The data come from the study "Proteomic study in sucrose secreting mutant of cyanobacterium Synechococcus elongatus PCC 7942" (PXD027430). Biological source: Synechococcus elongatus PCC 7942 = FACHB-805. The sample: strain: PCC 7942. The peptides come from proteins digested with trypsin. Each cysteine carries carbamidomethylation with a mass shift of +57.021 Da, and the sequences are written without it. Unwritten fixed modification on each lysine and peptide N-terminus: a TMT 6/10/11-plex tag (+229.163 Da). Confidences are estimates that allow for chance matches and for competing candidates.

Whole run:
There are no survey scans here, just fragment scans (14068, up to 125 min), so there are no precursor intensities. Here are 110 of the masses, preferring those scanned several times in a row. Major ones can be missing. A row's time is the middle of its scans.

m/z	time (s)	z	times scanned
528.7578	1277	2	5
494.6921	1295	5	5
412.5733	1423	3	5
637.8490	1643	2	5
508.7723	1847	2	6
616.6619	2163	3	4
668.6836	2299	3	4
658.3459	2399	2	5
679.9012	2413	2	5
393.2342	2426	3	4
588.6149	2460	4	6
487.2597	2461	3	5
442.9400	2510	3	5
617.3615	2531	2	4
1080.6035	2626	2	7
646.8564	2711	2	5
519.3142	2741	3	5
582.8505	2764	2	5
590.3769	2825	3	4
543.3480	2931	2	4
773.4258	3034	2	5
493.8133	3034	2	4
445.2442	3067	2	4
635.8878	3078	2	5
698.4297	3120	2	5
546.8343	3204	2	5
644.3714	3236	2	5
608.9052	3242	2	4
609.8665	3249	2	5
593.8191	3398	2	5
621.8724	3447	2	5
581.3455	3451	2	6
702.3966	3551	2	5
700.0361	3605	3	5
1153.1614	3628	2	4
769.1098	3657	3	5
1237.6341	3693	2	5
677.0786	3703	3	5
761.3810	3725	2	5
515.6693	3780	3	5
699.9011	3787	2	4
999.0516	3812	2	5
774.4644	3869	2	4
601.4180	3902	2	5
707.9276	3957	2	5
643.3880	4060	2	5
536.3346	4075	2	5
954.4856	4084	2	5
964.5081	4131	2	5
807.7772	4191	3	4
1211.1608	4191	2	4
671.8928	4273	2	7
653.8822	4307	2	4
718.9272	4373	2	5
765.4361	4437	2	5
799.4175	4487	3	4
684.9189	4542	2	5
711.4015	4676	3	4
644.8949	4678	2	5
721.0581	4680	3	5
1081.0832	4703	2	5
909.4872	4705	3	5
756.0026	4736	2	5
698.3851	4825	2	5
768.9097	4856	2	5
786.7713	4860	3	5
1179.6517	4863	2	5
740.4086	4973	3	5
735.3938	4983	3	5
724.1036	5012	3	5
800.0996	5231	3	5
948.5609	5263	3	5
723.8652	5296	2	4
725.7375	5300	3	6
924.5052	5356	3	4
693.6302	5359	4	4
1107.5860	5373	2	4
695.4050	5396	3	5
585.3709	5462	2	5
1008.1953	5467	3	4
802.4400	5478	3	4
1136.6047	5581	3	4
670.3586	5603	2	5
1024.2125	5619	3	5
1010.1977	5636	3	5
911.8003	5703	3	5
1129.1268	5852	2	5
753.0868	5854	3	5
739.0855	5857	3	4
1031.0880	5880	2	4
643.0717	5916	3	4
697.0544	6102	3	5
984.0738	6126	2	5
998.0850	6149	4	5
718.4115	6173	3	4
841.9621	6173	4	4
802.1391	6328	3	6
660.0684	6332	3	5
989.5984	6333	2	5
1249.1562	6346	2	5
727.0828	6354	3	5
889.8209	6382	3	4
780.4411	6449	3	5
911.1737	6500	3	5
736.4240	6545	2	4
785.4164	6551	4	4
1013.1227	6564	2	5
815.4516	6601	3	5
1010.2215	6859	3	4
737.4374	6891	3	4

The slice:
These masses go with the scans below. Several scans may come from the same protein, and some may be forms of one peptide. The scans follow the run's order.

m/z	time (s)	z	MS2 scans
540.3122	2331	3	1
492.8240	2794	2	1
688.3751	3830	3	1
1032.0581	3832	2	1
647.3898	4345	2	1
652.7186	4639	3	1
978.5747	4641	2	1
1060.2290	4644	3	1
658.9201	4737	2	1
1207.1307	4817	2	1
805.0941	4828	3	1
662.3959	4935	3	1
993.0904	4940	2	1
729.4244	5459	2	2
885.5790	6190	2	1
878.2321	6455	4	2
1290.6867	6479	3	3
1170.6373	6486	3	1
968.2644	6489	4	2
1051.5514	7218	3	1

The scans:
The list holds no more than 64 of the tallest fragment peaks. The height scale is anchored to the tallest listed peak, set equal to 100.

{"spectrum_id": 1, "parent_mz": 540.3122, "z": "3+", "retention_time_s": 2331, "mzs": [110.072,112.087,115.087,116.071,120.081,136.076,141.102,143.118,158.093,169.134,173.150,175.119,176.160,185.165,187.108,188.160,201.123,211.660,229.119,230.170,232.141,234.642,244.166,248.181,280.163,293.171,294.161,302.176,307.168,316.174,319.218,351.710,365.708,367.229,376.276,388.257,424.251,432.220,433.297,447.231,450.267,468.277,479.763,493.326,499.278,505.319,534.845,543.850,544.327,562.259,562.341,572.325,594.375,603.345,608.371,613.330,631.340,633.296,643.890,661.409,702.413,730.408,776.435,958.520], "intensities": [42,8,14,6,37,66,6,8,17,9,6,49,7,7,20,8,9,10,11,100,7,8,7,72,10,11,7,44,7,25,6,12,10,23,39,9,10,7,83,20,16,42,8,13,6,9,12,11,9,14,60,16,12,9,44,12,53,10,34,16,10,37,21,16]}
Leading candidate: HTYVIDVEGK (almost certain, 99%)
From: thioredoxin-dependent peroxiredoxin (Synpcc7942_1806, Q31M83)
Fragment annotation: 110.072 imm. H | 136.076 imm. Y | 201.123 internal-ID-28 | 229.119 internal-ID | 230.170 intact tag | 234.642 b2^2+ | 307.168 b3-18^2+ | 316.174 b3^2+ | 365.708 b4^2+ | 367.229 b1 | 376.276 y1 | 433.297 y2 | 450.267 b2-18 | 468.277 b2 | 479.763 b6^2+ | 544.327 y3-18 | 562.341 y3 | 603.345 a3 | 613.330 b3-18 | 631.340 b3 | 661.409 y4 | 702.413 a4 | 730.408 b4 | 776.435 y5 | 958.520 b6

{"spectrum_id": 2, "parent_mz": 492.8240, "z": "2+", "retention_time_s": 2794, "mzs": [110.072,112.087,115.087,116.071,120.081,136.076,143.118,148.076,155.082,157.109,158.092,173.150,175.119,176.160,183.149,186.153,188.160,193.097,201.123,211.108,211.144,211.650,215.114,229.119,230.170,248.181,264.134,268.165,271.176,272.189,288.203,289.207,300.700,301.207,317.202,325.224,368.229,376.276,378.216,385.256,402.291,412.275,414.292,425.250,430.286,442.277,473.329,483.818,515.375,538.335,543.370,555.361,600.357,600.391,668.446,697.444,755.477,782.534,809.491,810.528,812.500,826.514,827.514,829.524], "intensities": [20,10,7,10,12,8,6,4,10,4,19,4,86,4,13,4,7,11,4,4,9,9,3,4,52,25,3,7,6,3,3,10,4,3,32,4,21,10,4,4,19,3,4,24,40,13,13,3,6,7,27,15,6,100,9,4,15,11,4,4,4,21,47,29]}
Leading candidate: no peptide assigned

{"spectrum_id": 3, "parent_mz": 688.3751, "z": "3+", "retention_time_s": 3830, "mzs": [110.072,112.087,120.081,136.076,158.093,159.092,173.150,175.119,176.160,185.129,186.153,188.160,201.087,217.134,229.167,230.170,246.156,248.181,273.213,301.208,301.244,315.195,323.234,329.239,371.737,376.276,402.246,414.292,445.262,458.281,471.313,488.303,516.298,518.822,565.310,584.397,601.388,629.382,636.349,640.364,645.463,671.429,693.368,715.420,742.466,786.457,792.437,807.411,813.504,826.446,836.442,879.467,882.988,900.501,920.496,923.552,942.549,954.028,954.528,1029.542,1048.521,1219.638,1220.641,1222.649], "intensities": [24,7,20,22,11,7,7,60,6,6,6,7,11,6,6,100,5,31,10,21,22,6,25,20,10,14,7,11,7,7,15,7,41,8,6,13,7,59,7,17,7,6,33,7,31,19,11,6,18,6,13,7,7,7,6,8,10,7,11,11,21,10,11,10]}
Leading candidate: TNALLAEAGNSVGAYGVAR (almost certain, 99%)
From: N-acetyl-gamma-glutamyl-phosphate reductase (argC, Q31NA6)
Fragment annotation: 112.087 imm. R-17 | 136.076 imm. Y | 158.093 y1-17 | 175.119 y1 | 230.170 intact tag | 246.156 y2 | 402.246 y4 | 445.262 b2 | 488.303 a3 | 516.298 b3 | 565.310 y5 | 601.388 a4 | 629.382 b4 | 636.349 y6 | 693.368 y7 | 742.466 b5 | 792.437 y8 | 813.504 b6 | 879.467 y9 | 942.549 b7

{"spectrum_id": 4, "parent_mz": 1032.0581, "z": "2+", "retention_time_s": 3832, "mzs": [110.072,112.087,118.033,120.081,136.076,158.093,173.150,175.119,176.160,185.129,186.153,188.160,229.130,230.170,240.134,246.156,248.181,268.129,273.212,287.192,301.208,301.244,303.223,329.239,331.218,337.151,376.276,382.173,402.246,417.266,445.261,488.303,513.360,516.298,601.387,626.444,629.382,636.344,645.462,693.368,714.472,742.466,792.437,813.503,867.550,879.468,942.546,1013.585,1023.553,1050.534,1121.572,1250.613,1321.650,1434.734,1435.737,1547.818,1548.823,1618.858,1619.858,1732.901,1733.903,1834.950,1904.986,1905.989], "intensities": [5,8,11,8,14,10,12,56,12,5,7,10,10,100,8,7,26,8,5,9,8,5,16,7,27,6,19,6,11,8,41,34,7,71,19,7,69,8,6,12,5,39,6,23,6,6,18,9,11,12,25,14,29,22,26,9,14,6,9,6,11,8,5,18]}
The same neutral mass as scan 3, in a different charge state and at about the same time. The peaks in common include scan 3's b7, y1, y2, y4, y6, y7, y8 and y9.
Leading candidate: TNALLAEAGNSVGAYGVAR (almost certain, 99%)
From: N-acetyl-gamma-glutamyl-phosphate reductase (argC, Q31NA6)
Fragment annotation: 112.087 imm. R-17 | 136.076 imm. Y | 158.093 y1-17 | 175.119 y1 | 185.129 internal-AL | 229.130 y2-17 | 230.170 intact tag | 246.156 y2 | 303.223 a1 | 331.218 b1 | 402.246 y4 | 417.266 a2 | 445.261 b2 | 488.303 a3 | 516.298 b3 | 601.387 a4 | 629.382 b4 | 636.344 y6 | 693.368 y7 | 714.472 a5 | 742.466 b5 | 792.437 y8 | 813.503 b6 | 879.468 y9 | 942.546 b7 | 1013.585 b8 | 1023.553 precursor-17^2+ | 1050.534 y11 | 1121.572 y12 | 1250.613 y13 | 1321.650 y14 | 1434.734 y15 | 1435.737 y15 13C | 1547.818 y16 | 1548.823 y16 13C | 1618.858 y17 | 1619.858 y17 13C | 1732.901 y18 | 1733.903 y18 13C

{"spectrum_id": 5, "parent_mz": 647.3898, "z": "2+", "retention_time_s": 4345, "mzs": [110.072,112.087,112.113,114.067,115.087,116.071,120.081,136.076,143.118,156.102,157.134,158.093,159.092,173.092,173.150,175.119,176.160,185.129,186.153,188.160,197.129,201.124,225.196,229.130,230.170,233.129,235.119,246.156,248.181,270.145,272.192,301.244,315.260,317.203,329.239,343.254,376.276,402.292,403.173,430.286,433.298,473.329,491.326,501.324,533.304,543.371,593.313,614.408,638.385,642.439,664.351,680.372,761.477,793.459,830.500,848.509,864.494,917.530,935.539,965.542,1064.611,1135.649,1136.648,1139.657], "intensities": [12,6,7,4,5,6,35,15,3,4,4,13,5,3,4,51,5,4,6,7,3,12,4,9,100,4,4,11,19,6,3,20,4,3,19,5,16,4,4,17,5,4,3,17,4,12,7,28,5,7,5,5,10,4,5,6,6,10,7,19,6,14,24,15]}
Leading candidate: VTALFSSLAR (almost certain, 99%)
From: N-(5'-phosphoribosyl)anthranilate isomerase (trpF, Q31R79)
Fragment annotation: 112.087 imm. R-17 | 120.081 imm. F | 157.134 internal-AL-28 | 158.093 y1-17 | 173.092 internal-TA | 175.119 y1 | 185.129 internal-AL | 201.124 internal-SL | 229.130 y2-17 | 230.170 intact tag | 246.156 y2 | 301.244 a1 | 329.239 b1 | 402.292 a2 | 430.286 b2 | 473.329 a3 | 501.324 b3 | 533.304 y5 | 614.408 b4 | 638.385 precursor-18^2+ | 680.372 y6 | 761.477 b5 | 793.459 y7 | 830.500 b6-18 | 848.509 b6 | 864.494 y8 | 917.530 b7-18 | 935.539 b7 | 965.542 y9

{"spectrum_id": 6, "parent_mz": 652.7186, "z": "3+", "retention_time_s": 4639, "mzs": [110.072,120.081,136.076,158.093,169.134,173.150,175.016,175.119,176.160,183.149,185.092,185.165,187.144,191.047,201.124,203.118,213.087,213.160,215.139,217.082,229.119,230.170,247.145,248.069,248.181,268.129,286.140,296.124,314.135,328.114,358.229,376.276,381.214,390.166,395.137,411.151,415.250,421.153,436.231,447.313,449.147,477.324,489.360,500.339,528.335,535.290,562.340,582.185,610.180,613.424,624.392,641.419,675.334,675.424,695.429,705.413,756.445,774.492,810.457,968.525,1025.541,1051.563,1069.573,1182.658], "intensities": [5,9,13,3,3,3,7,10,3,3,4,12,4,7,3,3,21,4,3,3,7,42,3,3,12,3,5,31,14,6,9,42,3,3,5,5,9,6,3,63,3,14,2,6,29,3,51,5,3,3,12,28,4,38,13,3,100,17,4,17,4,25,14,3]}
Leading candidate: QGLIDPDTIVIDAK (almost certain, 99%)
From: N-acetyl-gamma-glutamyl-phosphate reductase (argC, Q31NA6)
Fragment annotation: 185.092 internal-DP-28 | 185.165 internal-IV-28 | 187.144 internal-TI-28 | 201.124 internal-ID-28 | 213.087 internal-DP | 213.160 internal-IV | 215.139 internal-TI | 217.082 internal-DT | 229.119 internal-ID | 230.170 intact tag | 296.124 internal-PDT-18 | 314.135 internal-PDT | 328.114 internal-DPD | 358.229 b1 | 376.276 y1 | 415.250 b2 | 447.313 y2 | 500.339 a3 | 528.335 b3 | 562.340 y3 | 613.424 a4 | 624.392 b4-17 | 641.419 b4 | 675.424 y4 | 756.445 b5 | 774.492 y5 | 968.525 b7 | 1051.563 b8-18 | 1069.573 b8 | 1182.658 b9

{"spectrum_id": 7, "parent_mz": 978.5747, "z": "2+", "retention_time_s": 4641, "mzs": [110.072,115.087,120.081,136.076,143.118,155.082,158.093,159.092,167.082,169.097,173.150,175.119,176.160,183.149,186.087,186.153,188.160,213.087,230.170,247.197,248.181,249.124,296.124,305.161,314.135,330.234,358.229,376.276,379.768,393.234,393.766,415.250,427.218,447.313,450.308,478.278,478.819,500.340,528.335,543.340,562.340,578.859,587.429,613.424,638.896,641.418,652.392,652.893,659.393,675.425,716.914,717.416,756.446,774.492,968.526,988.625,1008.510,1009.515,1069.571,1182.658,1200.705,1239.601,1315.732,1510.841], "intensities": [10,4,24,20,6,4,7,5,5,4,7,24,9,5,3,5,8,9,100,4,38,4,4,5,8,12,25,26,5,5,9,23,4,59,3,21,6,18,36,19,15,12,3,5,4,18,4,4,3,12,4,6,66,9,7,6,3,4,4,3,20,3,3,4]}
Same neutral mass as scan 6, in a different charge state and at about the same time. The peaks in common include scan 6's b7, b8, b9, y1, y2, y3, y4 and y5.
Leading candidate: QGLIDPDTIVIDAK (almost certain, 99%)
From: N-acetyl-gamma-glutamyl-phosphate reductase (argC, Q31NA6)
Fragment annotation: 213.087 internal-DP | 230.170 intact tag | 296.124 internal-PDT-18 | 314.135 internal-PDT | 330.234 a1 | 358.229 b1 | 376.276 y1 | 415.250 b2 | 427.218 internal-PDTI | 447.313 y2 | 500.340 a3 | 528.335 b3 | 562.340 y3 | 613.424 a4 | 641.418 b4 | 675.425 y4 | 756.446 b5 | 774.492 y5 | 968.526 b7 | 988.625 y7 | 1069.571 b8 | 1182.658 b9 | 1200.705 y9 | 1315.732 y10

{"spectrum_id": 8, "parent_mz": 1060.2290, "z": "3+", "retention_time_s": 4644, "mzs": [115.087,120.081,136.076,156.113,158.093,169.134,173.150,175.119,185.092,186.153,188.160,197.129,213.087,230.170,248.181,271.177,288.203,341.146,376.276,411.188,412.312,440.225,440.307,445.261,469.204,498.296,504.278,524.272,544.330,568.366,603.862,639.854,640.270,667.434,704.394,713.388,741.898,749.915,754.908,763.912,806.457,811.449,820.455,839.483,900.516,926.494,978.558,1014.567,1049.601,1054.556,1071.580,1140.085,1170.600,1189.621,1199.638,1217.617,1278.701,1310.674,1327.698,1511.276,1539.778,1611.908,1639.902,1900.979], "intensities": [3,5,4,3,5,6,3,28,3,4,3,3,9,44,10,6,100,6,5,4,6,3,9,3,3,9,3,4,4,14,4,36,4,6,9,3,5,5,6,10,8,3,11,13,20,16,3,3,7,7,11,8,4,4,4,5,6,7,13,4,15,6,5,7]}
Leading candidate: PLQVGDRAPDFTLPDQQGNPVSLTDLR (almost certain, 99%)
From: thioredoxin-dependent peroxiredoxin (Synpcc7942_1806, Q31M83)
Fragment annotation: 120.081 imm. F | 158.093 y1-17 | 169.134 internal-PV-28 | 175.119 y1 | 185.092 internal-PD-28 | 197.129 internal-PV | 213.087 internal-PD | 230.170 intact tag | 271.177 y2-17 | 288.203 y2 | 341.146 internal-PDQ | 412.312 a2 | 440.225 internal-DRAP | 440.307 b2 | 469.204 internal-PDQQ | 498.296 b7^2+ | 504.278 y4 | 568.366 b3 | 639.854 b10^2+ | 640.270 internal-PDQQGN | 667.434 b4 | 704.394 y6 | 713.388 b11^2+ | 754.908 b12-18^2+ | 763.912 b12^2+ | 811.449 b13-18^2+ | 820.455 b13^2+ | 839.483 b6 | 900.516 y8 | 926.494 b15^2+ | 978.558 b7-17 | 1014.567 y9 | 1049.601 b8-17 | 1054.556 b17^2+ | 1071.580 y10 | 1140.085 b19^2+ | 1170.600 y21^2+ | 1199.638 y11 | 1278.701 b10 | 1310.674 y12-17 | 1327.698 y12 | 1539.778 y14 | 1611.908 a13 | 1639.902 b13 | 1900.979 y17

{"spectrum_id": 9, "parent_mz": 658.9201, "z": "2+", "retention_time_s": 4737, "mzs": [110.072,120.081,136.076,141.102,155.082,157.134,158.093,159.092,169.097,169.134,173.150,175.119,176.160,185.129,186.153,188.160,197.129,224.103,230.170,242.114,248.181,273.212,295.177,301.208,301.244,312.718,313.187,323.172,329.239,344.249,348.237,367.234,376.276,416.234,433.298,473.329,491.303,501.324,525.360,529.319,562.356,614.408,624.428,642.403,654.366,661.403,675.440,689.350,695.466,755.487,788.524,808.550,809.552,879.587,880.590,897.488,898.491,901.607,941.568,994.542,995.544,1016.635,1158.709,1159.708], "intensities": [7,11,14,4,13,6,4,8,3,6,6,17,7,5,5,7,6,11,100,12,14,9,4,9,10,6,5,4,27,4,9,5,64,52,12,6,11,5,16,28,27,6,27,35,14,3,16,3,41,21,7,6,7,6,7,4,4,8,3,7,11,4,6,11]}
Leading candidate: ADLLLWK (almost certain, 99%)
From: SLH domain-containing protein (Synpcc7942_1417, Q31NC2)
Fragment annotation: 159.092 imm. W | 230.170 intact tag | 273.212 a1 | 301.208 b1 | 376.276 y1 | 416.234 b2 | 501.324 a3 | 529.319 b3 | 562.356 y2 | 614.408 a4 | 642.403 b4 | 675.440 y3 | 755.487 b5 | 788.524 y4 | 901.607 y5 | 941.568 b6 | 1016.635 y6
Looks chimeric with: VPVVAIAVPGSVYDK [z=3] - 491.303 y2 | 525.360 b3 | 624.428 b4 | 654.366 y3 | 695.466 b5 | 808.550 b6 | 879.587 b7 | 897.488 y6 | 994.542 y7

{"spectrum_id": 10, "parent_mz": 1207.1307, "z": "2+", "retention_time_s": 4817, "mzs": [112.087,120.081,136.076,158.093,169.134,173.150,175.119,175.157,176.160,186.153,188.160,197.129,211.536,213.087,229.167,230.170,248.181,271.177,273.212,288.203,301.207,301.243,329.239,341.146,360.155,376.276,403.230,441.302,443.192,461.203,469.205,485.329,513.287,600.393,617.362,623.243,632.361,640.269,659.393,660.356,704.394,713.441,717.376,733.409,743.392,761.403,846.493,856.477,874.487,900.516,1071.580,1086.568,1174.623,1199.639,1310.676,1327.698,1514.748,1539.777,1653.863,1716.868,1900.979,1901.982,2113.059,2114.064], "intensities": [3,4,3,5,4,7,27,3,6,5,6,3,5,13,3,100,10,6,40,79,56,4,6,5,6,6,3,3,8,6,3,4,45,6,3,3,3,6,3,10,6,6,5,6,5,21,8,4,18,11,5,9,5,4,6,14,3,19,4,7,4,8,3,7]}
Relative to scan 8, the neutral mass is about 765.42 Da lighter. The peaks in common include scan 8's y2, y6, y8, y10, y11, y12, y14 and y17. Moved by the same mass: scan 8's b10 to 513.287 (b3 here), b13 to 874.487 (b6 here).
Leading candidate: APDFTLPDQQGNPVSLTDLR (almost certain, 99%)
From: thioredoxin-dependent peroxiredoxin (Synpcc7942_1806, Q31M83)
Fragment annotation: 112.087 imm. R-17 | 120.081 imm. F | 158.093 y1-17 | 169.134 internal-PV-28 | 175.119 y1 | 197.129 internal-PV | 213.087 internal-PD | 230.170 intact tag | 271.177 y2-17 | 273.212 a1 | 288.203 y2 | 301.207 b1 | 341.146 internal-PDQ | 360.155 internal-PDF | 403.230 y3 | 461.203 internal-PDFT | 469.205 internal-PDQQ | 513.287 b3 | 617.362 y5 | 632.361 a4 | 640.269 internal-PDQQGN | 660.356 b4 | 704.394 y6 | 733.409 a5 | 743.392 b5-18 | 761.403 b5 | 846.493 a6 | 856.477 b6-18 | 874.487 b6 | 900.516 y8 | 1071.580 y10 | 1086.568 b8 | 1199.639 y11 | 1310.676 y12-17 | 1327.698 y12 | 1539.777 y14 | 1900.979 y17 | 1901.982 y17 13C | 2113.059 y19 | 2114.064 y19 13C

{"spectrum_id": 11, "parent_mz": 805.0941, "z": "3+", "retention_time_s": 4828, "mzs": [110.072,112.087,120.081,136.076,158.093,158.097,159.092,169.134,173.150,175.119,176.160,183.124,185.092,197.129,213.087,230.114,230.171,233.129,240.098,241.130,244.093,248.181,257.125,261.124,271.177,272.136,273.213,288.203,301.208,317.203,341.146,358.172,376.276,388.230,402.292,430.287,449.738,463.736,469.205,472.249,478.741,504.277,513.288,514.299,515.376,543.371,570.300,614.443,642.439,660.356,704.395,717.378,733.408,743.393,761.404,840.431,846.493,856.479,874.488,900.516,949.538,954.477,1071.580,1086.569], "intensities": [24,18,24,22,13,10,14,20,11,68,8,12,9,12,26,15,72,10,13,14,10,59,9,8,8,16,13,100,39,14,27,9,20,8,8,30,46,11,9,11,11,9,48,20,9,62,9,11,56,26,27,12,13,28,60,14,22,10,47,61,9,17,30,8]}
Same neutral mass as scan 10, in a different charge state and at about the same time. The peaks in common include that scan's b5, b6, b8, y1, y2, y6, y8 and y10.
Leading candidate: APDFTLPDQQGNPVSLTDLR (almost certain, 99%)
From: thioredoxin-dependent peroxiredoxin (Synpcc7942_1806, Q31M83)
Fragment annotation: 112.087 imm. R-17 | 120.081 imm. F | 158.093 y1-17 | 169.134 internal-PV-28 | 175.119 y1 | 185.092 internal-PD-28 | 197.129 internal-PV | 213.087 internal-PD | 230.171 intact tag | 244.093 internal-DQ | 257.125 internal-QQ | 271.177 y2-17 | 273.213 a1 | 288.203 y2 | 301.208 b1 | 341.146 internal-PDQ | 469.205 internal-PDQQ | 504.277 y4 | 513.288 b3 | 660.356 b4 | 704.395 y6 | 733.408 a5 | 743.393 b5-18 | 761.404 b5 | 846.493 a6 | 856.479 b6-18 | 874.488 b6 | 900.516 y8 | 1071.580 y10 | 1086.569 b8

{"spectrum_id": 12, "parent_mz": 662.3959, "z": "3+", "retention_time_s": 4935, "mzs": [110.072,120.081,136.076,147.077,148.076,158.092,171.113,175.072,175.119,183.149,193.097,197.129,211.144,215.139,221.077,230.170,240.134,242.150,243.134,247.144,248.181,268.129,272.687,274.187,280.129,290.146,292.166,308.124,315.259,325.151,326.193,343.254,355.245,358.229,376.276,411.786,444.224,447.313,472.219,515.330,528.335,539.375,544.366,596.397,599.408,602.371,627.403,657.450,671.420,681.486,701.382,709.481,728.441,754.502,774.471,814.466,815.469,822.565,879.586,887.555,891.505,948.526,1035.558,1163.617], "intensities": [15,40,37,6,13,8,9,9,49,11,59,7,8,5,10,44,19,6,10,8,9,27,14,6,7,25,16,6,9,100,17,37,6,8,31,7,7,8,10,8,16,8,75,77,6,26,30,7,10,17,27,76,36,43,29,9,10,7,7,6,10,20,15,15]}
Leading candidate: LPVGIIGASGYGGVQLVR (almost certain, 99%)
From: N-acetyl-gamma-glutamyl-phosphate reductase (argC, Q31NA6)
Fragment annotation: 136.076 imm. Y | 158.092 y1-17 | 175.119 y1 | 230.170 intact tag | 242.150 internal-IGA | 274.187 y2 | 308.124 internal-SGY | 315.259 a1 | 343.254 b1 | 515.330 y4 | 539.375 b3 | 596.397 b4 | 671.420 y6 | 681.486 a5 | 709.481 b5 | 728.441 y7 | 822.565 b6 | 879.586 b7 | 891.505 y8 | 948.526 y9 | 1035.558 y10 | 1163.617 y12

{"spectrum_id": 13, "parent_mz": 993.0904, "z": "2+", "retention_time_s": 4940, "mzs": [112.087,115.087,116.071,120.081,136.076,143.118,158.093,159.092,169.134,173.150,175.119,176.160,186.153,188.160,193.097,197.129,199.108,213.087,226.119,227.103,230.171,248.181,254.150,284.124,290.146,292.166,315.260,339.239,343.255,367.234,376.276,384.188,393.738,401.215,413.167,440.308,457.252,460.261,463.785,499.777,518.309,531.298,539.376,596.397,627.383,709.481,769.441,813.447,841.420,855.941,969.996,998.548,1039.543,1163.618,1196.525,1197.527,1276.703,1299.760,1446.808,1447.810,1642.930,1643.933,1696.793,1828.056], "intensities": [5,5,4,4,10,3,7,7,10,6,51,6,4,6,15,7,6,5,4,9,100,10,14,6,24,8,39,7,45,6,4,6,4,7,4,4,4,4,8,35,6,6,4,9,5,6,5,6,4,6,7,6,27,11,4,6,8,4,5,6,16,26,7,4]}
The same neutral mass as scan 12, at another charge and at about the same time. Shared peaks include that scan's b1, b3, b4, b5, y1 and y12.
Leading candidate: LPVGIIGASGYGGVQLVR (highly likely, 90%)
From: N-acetyl-gamma-glutamyl-phosphate reductase (argC, Q31NA6)
Fragment annotation: 112.087 imm. R-17 | 136.076 imm. Y | 158.093 y1-17 | 175.119 y1 | 230.171 intact tag | 254.150 internal-PVG | 315.260 a1 | 343.255 b1 | 367.234 internal-PVGI | 440.308 b2 | 539.376 b3 | 596.397 b4 | 709.481 b5 | 1163.618 y12 | 1276.703 y13 | 1446.808 y15 | 1447.810 y15 13C | 1642.930 y17 | 1643.933 y17 13C
Looks chimeric with: TEAVRPDPEGWLELDPEGELLPER [z=3] - 401.215 y3 | 460.261 b2 | 531.298 b3 | 627.383 y5 | 813.447 y7 | 998.548 b7 | 1039.543 y9

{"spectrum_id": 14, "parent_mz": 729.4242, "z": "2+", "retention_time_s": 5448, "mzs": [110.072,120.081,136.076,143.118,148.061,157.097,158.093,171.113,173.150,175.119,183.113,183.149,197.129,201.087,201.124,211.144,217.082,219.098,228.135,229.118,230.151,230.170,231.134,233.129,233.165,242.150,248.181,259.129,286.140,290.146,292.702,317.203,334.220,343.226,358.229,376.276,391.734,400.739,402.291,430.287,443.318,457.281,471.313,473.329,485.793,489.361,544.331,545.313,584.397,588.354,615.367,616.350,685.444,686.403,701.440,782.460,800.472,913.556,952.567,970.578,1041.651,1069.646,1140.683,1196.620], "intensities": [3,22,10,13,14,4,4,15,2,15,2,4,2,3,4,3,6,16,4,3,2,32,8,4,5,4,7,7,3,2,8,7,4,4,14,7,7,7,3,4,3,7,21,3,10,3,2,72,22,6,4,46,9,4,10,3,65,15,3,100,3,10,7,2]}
Leading candidate: QILTDLGVAVAE (almost certain, 99%)
From: thioredoxin-dependent peroxiredoxin (Synpcc7942_1806, Q31M83)
Fragment annotation: 143.118 internal-LG-28 | 148.061 y1 | 157.097 internal-GV | 171.113 internal-LG | 201.087 y2-18 | 201.124 internal-DL-28 | 217.082 internal-TD | 219.098 y2 | 228.135 internal-GVA | 229.118 internal-DL | 230.170 intact tag | 242.150 internal-AVA | 286.140 internal-DLG | 358.229 b1 | 443.318 a2 | 471.313 b2 | 584.397 b3 | 685.444 b4 | 782.460 b5-18 | 800.472 b5 | 913.556 b6 | 952.567 b7-18 | 970.578 b7 | 1041.651 a8 | 1069.646 b8 | 1140.683 b9

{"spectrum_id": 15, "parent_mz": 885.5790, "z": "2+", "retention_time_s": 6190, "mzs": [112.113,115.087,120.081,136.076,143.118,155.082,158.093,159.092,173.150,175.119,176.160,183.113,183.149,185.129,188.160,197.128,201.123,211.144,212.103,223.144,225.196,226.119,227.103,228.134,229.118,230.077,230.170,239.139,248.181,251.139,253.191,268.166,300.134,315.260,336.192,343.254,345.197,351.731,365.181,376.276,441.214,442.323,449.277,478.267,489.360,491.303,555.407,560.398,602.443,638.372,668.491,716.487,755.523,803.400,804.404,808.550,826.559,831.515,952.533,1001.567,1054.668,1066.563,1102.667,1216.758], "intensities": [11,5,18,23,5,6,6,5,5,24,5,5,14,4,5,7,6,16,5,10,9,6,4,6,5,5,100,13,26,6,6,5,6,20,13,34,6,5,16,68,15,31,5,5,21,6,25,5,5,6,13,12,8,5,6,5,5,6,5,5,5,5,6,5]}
Leading candidate: IVLLSAIDNLIK (almost certain, 99%)
From: N-acetyl-gamma-glutamyl-phosphate reductase (argC, Q31NA6)
Fragment annotation: 230.170 intact tag | 315.260 a1 | 343.254 b1 | 376.276 y1 | 442.323 b2 | 489.360 y2 | 555.407 b3 | 602.443 y3 | 668.491 b4 | 716.487 y4 | 755.523 b5 | 808.550 b6-18 | 826.559 b6 | 831.515 y5 | 1054.668 b8 | 1102.667 y8

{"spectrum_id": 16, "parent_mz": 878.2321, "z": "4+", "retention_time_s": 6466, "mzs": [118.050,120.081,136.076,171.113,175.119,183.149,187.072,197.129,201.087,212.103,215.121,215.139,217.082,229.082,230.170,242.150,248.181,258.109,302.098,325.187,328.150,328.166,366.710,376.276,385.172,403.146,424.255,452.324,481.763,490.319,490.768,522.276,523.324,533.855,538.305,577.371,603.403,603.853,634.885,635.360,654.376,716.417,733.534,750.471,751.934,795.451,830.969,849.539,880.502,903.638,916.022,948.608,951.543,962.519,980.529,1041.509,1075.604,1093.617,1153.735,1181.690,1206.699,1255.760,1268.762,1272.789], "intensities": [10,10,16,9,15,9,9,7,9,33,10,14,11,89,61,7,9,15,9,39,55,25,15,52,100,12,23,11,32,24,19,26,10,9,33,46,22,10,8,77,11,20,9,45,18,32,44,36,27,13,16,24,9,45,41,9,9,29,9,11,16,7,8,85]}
Leading candidate: YELPFTLLTDADAAVASAYDSYGLKK (almost certain, 99%)
From: thioredoxin-dependent peroxiredoxin (Synpcc7942_1806, Q31M83)
Fragment annotation: 120.081 imm. F | 136.076 imm. Y | 230.170 intact tag | 242.150 internal-AAV | 258.109 internal-ADA | 302.098 internal-DAD | 376.276 y1 | 403.146 internal-TDAD | 452.324 y4^2+ | 522.276 b2 | 533.855 y5^2+ | 577.371 y6^2+ | 634.885 y7^2+ | 635.360 b3 | 716.417 y8^2+ | 733.534 y2 | 751.934 y9^2+ | 795.451 y10^2+ | 830.969 y11^2+ | 880.502 y12^2+ | 903.638 y4 | 916.022 y13^2+ | 951.543 y14^2+ | 962.519 b6-18 | 980.529 b6 | 1075.604 b7-18 | 1093.617 b7 | 1153.735 y6 | 1206.699 b8 | 1268.762 y7

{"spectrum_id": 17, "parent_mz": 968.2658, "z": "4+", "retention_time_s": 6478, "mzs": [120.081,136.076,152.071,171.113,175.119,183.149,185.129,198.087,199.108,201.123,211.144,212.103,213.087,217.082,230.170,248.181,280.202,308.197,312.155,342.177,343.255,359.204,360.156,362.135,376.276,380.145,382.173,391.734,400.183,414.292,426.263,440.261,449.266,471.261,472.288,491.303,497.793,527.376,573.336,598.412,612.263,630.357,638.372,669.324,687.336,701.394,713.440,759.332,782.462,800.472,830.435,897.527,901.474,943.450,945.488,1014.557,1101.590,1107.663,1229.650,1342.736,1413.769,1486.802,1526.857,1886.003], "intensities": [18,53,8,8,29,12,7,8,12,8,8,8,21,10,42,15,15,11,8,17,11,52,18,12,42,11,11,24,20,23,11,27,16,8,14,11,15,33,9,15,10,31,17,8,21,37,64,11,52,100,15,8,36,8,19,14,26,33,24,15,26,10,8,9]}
Leading candidate: LAIADSPPIYTDVPTSNPDFIAIQSLAEAGTLPSR (almost certain, 99%)
From: SLH domain-containing protein (Synpcc7942_1417, Q31NC2)
Fragment annotation: 120.081 imm. F | 136.076 imm. Y | 171.113 internal-PT-28 | 175.119 y1 | 183.149 internal-PI-28 | 185.129 internal-AI | 199.108 internal-PT | 201.123 internal-SL | 211.144 internal-PI | 212.103 internal-NP | 213.087 internal-PD | 217.082 internal-TD | 230.170 intact tag | 308.197 internal-PPI | 312.155 internal-DVP | 342.177 y3-17 | 343.255 b1 | 359.204 y3 | 360.156 internal-PDF | 362.135 internal-YTD-18 | 380.145 internal-YTD | 400.183 internal-PTSN | 414.292 b2 | 471.261 internal-PPIY | 472.288 y4 | 527.376 b3 | 573.336 y5 | 598.412 b4 | 612.263 internal-PTSNPD | 630.357 y6 | 687.336 internal-PPIYTD | 701.394 y7 | 713.440 b5 | 782.462 b6-18 | 800.472 b6 | 830.435 y8 | 897.527 b7 | 901.474 y9 | 1014.557 y10 | 1101.590 y11 | 1107.663 b9 | 1229.650 y12 | 1342.736 y13 | 1413.769 y14 | 1486.802 b12 | 1526.857 y15 | 1886.003 y18

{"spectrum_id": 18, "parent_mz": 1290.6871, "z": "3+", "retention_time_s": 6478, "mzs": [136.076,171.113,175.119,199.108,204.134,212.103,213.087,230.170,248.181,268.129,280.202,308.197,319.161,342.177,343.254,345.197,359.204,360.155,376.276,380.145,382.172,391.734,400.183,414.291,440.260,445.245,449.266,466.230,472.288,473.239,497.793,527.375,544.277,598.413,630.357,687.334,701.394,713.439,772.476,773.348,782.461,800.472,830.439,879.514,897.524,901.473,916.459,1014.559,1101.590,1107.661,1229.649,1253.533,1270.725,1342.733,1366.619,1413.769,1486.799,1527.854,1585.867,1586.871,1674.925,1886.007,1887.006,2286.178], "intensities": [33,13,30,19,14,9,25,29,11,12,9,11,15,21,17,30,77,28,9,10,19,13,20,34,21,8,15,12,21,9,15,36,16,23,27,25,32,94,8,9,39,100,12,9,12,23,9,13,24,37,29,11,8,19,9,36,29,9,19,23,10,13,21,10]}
Same neutral mass as scan 17, at another charge and at about the same time. Recurring here: scan 17's y8, y9, y10, y11, y12, y13, y14 and y18.
Leading candidate: LAIADSPPIYTDVPTSNPDFIAIQSLAEAGTLPSR (almost certain, 99%)
From: SLH domain-containing protein (Synpcc7942_1417, Q31NC2)
Fragment annotation: 136.076 imm. Y | 171.113 internal-PT-28 | 175.119 y1 | 199.108 internal-PT | 212.103 internal-NP | 213.087 internal-PD | 230.170 intact tag | 308.197 internal-PPI | 342.177 y3-17 | 343.254 b1 | 359.204 y3 | 360.155 internal-PDF | 380.145 internal-YTD | 400.183 internal-PTSN | 414.291 b2 | 472.288 y4 | 473.239 internal-PDFI | 527.375 b3 | 544.277 internal-PDFIA | 598.413 b4 | 630.357 y6 | 687.334 internal-PPIYTD | 701.394 y7 | 713.439 b5 | 772.476 a6 | 782.461 b6-18 | 800.472 b6 | 830.439 y8 | 879.514 b7-18 | 897.524 b7 | 901.473 y9 | 1014.559 y10 | 1101.590 y11 | 1107.661 b9 | 1229.649 y12 | 1270.725 b10 | 1342.733 y13 | 1413.769 y14 | 1486.799 b12 | 1585.867 b13 | 1586.871 b13 13C | 1886.007 y18 | 1887.006 y18 13C

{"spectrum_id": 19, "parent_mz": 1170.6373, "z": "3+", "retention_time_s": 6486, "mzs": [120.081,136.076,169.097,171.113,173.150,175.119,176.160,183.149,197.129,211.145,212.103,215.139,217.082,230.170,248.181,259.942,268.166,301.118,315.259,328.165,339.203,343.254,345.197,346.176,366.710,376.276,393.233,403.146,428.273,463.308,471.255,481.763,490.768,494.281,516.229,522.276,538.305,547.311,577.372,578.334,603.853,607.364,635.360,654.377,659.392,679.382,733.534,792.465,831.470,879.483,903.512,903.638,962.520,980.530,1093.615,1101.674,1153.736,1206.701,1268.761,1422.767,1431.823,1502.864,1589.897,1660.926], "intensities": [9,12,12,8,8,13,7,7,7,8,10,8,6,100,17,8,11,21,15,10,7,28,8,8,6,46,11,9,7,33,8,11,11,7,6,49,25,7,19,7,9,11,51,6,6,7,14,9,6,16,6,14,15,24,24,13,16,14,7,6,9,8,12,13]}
Same neutral mass as scan 16, in a different charge state and at about the same time. Shared peaks include scan 16's b7, b8, y1, y2, y4, y6, y6^2+ and y7.
Leading candidate: YELPFTLLTDADAAVASAYDSYGLKK (almost certain, 99%)
From: thioredoxin-dependent peroxiredoxin (Synpcc7942_1806, Q31M83)
Fragment annotation: 120.081 imm. F | 136.076 imm. Y | 171.113 internal-AV | 183.149 internal-LP-28 | 197.129 internal-TL-18 | 211.145 internal-LP | 215.139 internal-TL | 217.082 internal-TD | 230.170 intact tag | 328.165 internal-PFT-18 | 346.176 internal-PFT | 376.276 y1 | 393.233 b1 | 403.146 internal-TDAD | 494.281 a2 | 522.276 b2 | 577.372 y6^2+ | 607.364 a3 | 635.360 b3 | 733.534 y2 | 879.483 b5 | 903.638 y4 | 962.520 b6-18 | 980.530 b6 | 1093.615 b7 | 1153.736 y6 | 1206.701 b8 | 1268.761 y7 | 1422.767 b10 | 1431.823 y8 | 1502.864 y9 | 1589.897 y10 | 1660.926 y11
Looks chimeric with: LPNFFENFPIVLTDSK [z=2] - 463.308 y2 | 578.334 y3 | 679.382 y4 | 792.465 y5 | 1101.674 y8

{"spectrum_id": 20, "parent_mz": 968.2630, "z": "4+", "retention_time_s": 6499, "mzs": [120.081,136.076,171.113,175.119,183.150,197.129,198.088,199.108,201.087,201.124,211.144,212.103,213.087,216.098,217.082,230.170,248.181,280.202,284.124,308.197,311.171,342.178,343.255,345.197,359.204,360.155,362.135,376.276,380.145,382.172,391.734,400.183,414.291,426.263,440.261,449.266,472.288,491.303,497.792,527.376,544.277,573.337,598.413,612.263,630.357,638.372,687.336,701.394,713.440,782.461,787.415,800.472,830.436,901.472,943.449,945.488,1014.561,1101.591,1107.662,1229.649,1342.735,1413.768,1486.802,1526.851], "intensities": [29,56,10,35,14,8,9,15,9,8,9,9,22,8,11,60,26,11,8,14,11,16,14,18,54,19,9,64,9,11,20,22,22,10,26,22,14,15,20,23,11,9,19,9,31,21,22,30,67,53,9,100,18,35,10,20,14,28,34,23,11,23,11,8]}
The same precursor as scan 17 and at about the same time. Shared peaks include scan 17's y8, y9, y10, y11, y12, y13, y14 and y15.
Leading candidate: LAIADSPPIYTDVPTSNPDFIAIQSLAEAGTLPSR (almost certain, 99%)
From: SLH domain-containing protein (Synpcc7942_1417, Q31NC2)
Fragment annotation: 120.081 imm. F | 136.076 imm. Y | 171.113 internal-PT-28 | 175.119 y1 | 183.150 internal-PI-28 | 197.129 internal-VP | 198.088 internal-QS-18 | 199.108 internal-PT | 201.087 internal-AE | 201.124 internal-SL | 211.144 internal-PI | 212.103 internal-NP | 213.087 internal-PD | 216.098 internal-QS | 217.082 internal-TD | 230.170 intact tag | 308.197 internal-PPI | 342.178 y3-17 | 343.255 b1 | 359.204 y3 | 360.155 internal-PDF | 362.135 internal-YTD-18 | 380.145 internal-YTD | 400.183 internal-PTSN | 414.291 b2 | 472.288 y4 | 527.376 b3 | 544.277 internal-PDFIA | 573.337 y5 | 598.413 b4 | 612.263 internal-PTSNPD | 630.357 y6 | 687.336 internal-PPIYTD | 701.394 y7 | 713.440 b5 | 782.461 b6-18 | 800.472 b6 | 830.436 y8 | 901.472 y9 | 1014.561 y10 | 1101.591 y11 | 1107.662 b9 | 1229.649 y12 | 1342.735 y13 | 1413.768 y14 | 1486.802 b12 | 1526.851 y15

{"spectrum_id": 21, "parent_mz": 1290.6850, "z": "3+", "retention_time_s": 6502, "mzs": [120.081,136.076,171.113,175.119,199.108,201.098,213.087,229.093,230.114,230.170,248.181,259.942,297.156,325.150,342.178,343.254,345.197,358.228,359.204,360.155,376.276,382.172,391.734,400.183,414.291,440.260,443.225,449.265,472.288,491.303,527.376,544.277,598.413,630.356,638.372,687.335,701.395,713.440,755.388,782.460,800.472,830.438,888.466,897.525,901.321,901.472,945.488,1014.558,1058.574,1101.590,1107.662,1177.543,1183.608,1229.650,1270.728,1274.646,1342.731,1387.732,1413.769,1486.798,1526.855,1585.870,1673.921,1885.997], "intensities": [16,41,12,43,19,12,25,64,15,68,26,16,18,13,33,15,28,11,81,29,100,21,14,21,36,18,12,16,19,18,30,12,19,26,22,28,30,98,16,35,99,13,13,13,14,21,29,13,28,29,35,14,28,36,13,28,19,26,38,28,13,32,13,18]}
Same neutral mass as scan 17, at another charge and at about the same time. Recurring here: that scan's y9, y10, y11, y12, y13, y14, y15 and y18.
Leading candidate: LAIADSPPIYTDVPTSNPDFIAIQSLAEAGTLPSR (almost certain, 99%)
From: SLH domain-containing protein (Synpcc7942_1417, Q31NC2)
Fragment annotation: 120.081 imm. F | 136.076 imm. Y | 171.113 internal-PT-28 | 175.119 y1 | 199.108 internal-PT | 213.087 internal-PD | 230.114 internal-AGT | 230.170 intact tag | 342.178 y3-17 | 343.254 b1 | 359.204 y3 | 360.155 internal-PDF | 400.183 internal-PTSN | 414.291 b2 | 472.288 y4 | 527.376 b3 | 544.277 internal-PDFIA | 598.413 b4 | 630.356 y6 | 687.335 internal-PPIYTD | 701.395 y7 | 713.440 b5 | 782.460 b6-18 | 800.472 b6 | 830.438 y8 | 897.525 b7 | 901.472 y9 | 1014.558 y10 | 1101.590 y11 | 1107.662 b9 | 1229.650 y12 | 1270.728 b10 | 1342.731 y13 | 1413.769 y14 | 1486.798 b12 | 1526.855 y15 | 1585.870 b13 | 1673.921 y16 | 1885.997 y18

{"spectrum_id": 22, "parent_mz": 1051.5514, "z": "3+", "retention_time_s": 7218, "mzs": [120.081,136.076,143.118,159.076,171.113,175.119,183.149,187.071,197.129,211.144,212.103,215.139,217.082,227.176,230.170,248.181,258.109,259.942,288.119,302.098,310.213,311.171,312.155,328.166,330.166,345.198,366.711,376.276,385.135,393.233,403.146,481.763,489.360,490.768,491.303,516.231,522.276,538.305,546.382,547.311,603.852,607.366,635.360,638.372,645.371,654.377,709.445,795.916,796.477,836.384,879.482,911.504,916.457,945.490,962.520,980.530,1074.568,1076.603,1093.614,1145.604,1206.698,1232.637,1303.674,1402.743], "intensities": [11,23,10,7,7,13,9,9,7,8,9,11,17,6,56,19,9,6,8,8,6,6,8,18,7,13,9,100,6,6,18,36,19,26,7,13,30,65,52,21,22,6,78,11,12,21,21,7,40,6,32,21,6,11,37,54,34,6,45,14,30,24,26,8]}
Compared with scan 19, this peptide measures about 357.26 Da lighter. Shared peaks include that scan's b1, b2, b3, b5, b6, b7, b8 and y1. Shifted by that mass: that scan's y4 to 546.382 (y3 here), y6 to 796.477 (y5 here), y7 to 911.504 (y6 here), y8 to 1074.568 (y7 here), y9 to 1145.604 (y8 here).
Leading candidate: YELPFTLLTDADAAVASAYDSYGLK (almost certain, 99%)
From: thioredoxin-dependent peroxiredoxin (Synpcc7942_1806, Q31M83)
Fragment annotation: 120.081 imm. F | 136.076 imm. Y | 143.118 internal-AV-28 | 159.076 internal-AS | 171.113 internal-AV | 183.149 internal-LP-28 | 187.071 internal-DA | 197.129 internal-TL-18 | 211.144 internal-LP | 215.139 internal-TL | 217.082 internal-TD | 227.176 internal-LL | 230.170 intact tag | 258.109 internal-ADA | 288.119 internal-TDA | 302.098 internal-DAD | 312.155 internal-LTD-18 | 330.166 internal-LTD | 376.276 y1 | 393.233 b1 | 403.146 internal-TDAD | 489.360 y2 | 522.276 b2 | 546.382 y3 | 607.366 a3 | 635.360 b3 | 709.445 y4 | 796.477 y5 | 879.482 b5 | 911.504 y6 | 962.520 b6-18 | 980.530 b6 | 1074.568 y7 | 1093.614 b7 | 1145.604 y8 | 1206.698 b8 | 1232.637 y9 | 1303.674 y10 | 1402.743 y11

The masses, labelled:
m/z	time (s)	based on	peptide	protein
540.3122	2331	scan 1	HTYVIDVEGK	thioredoxin-dependent peroxiredoxin (Q31M83)
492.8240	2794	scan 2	unassigned	-
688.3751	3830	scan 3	TNALLAEAGNSVGAYGVAR	argC
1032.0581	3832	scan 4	TNALLAEAGNSVGAYGVAR	argC
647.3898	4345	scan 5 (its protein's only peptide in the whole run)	VTALFSSLAR	trpF (rests on one peptide)
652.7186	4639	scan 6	QGLIDPDTIVIDAK	argC
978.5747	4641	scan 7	QGLIDPDTIVIDAK	argC
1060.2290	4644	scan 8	PLQVGDRAPDFTLPDQQGNPVSLTDLR	thioredoxin-dependent peroxiredoxin (Q31M83)
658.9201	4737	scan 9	ADLLLWK	SLH domain-containing protein (Q31NC2)
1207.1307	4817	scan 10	APDFTLPDQQGNPVSLTDLR	thioredoxin-dependent peroxiredoxin (Q31M83)
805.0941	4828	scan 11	APDFTLPDQQGNPVSLTDLR	thioredoxin-dependent peroxiredoxin (Q31M83)
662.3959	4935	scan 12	LPVGIIGASGYGGVQLVR	argC
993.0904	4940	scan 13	LPVGIIGASGYGGVQLVR	argC
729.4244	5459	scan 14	QILTDLGVAVAE	thioredoxin-dependent peroxiredoxin (Q31M83)
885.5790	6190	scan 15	IVLLSAIDNLIK	argC
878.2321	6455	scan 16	YELPFTLLTDADAAVASAYDSYGLKK	thioredoxin-dependent peroxiredoxin (Q31M83)
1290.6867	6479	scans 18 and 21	LAIADSPPIYTDVPTSNPDFIAIQSLAEAGTLPSR	SLH domain-containing protein (Q31NC2)
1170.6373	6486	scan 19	YELPFTLLTDADAAVASAYDSYGLKK	thioredoxin-dependent peroxiredoxin (Q31M83)
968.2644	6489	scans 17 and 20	LAIADSPPIYTDVPTSNPDFIAIQSLAEAGTLPSR	SLH domain-containing protein (Q31NC2)
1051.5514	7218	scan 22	YELPFTLLTDADAAVASAYDSYGLK	thioredoxin-dependent peroxiredoxin (Q31M83)

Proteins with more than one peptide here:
- Scans 1, 8, 10, 11, 14, 16, 19 and 22: 6 peptides of thioredoxin-dependent peroxiredoxin (Synpcc7942_1806, Q31M83). These scans cover residues 2-28, 84-109, 121-130 and 146-157 of its 157 residues.
- Scans 3, 4, 6, 7, 12, 13 and 15: 4 peptides of N-acetyl-gamma-glutamyl-phosphate reductase (argC, Q31NA6). These scans cover residues 7-24, 170-183, 195-213 and 312-323 of its 352 residues.
- Scans 9, 17, 18, 20 and 21: 2 peptides of SLH domain-containing protein (Synpcc7942_1417, Q31NC2). These scans cover residues 141-175 and 194-200 of its 327 residues.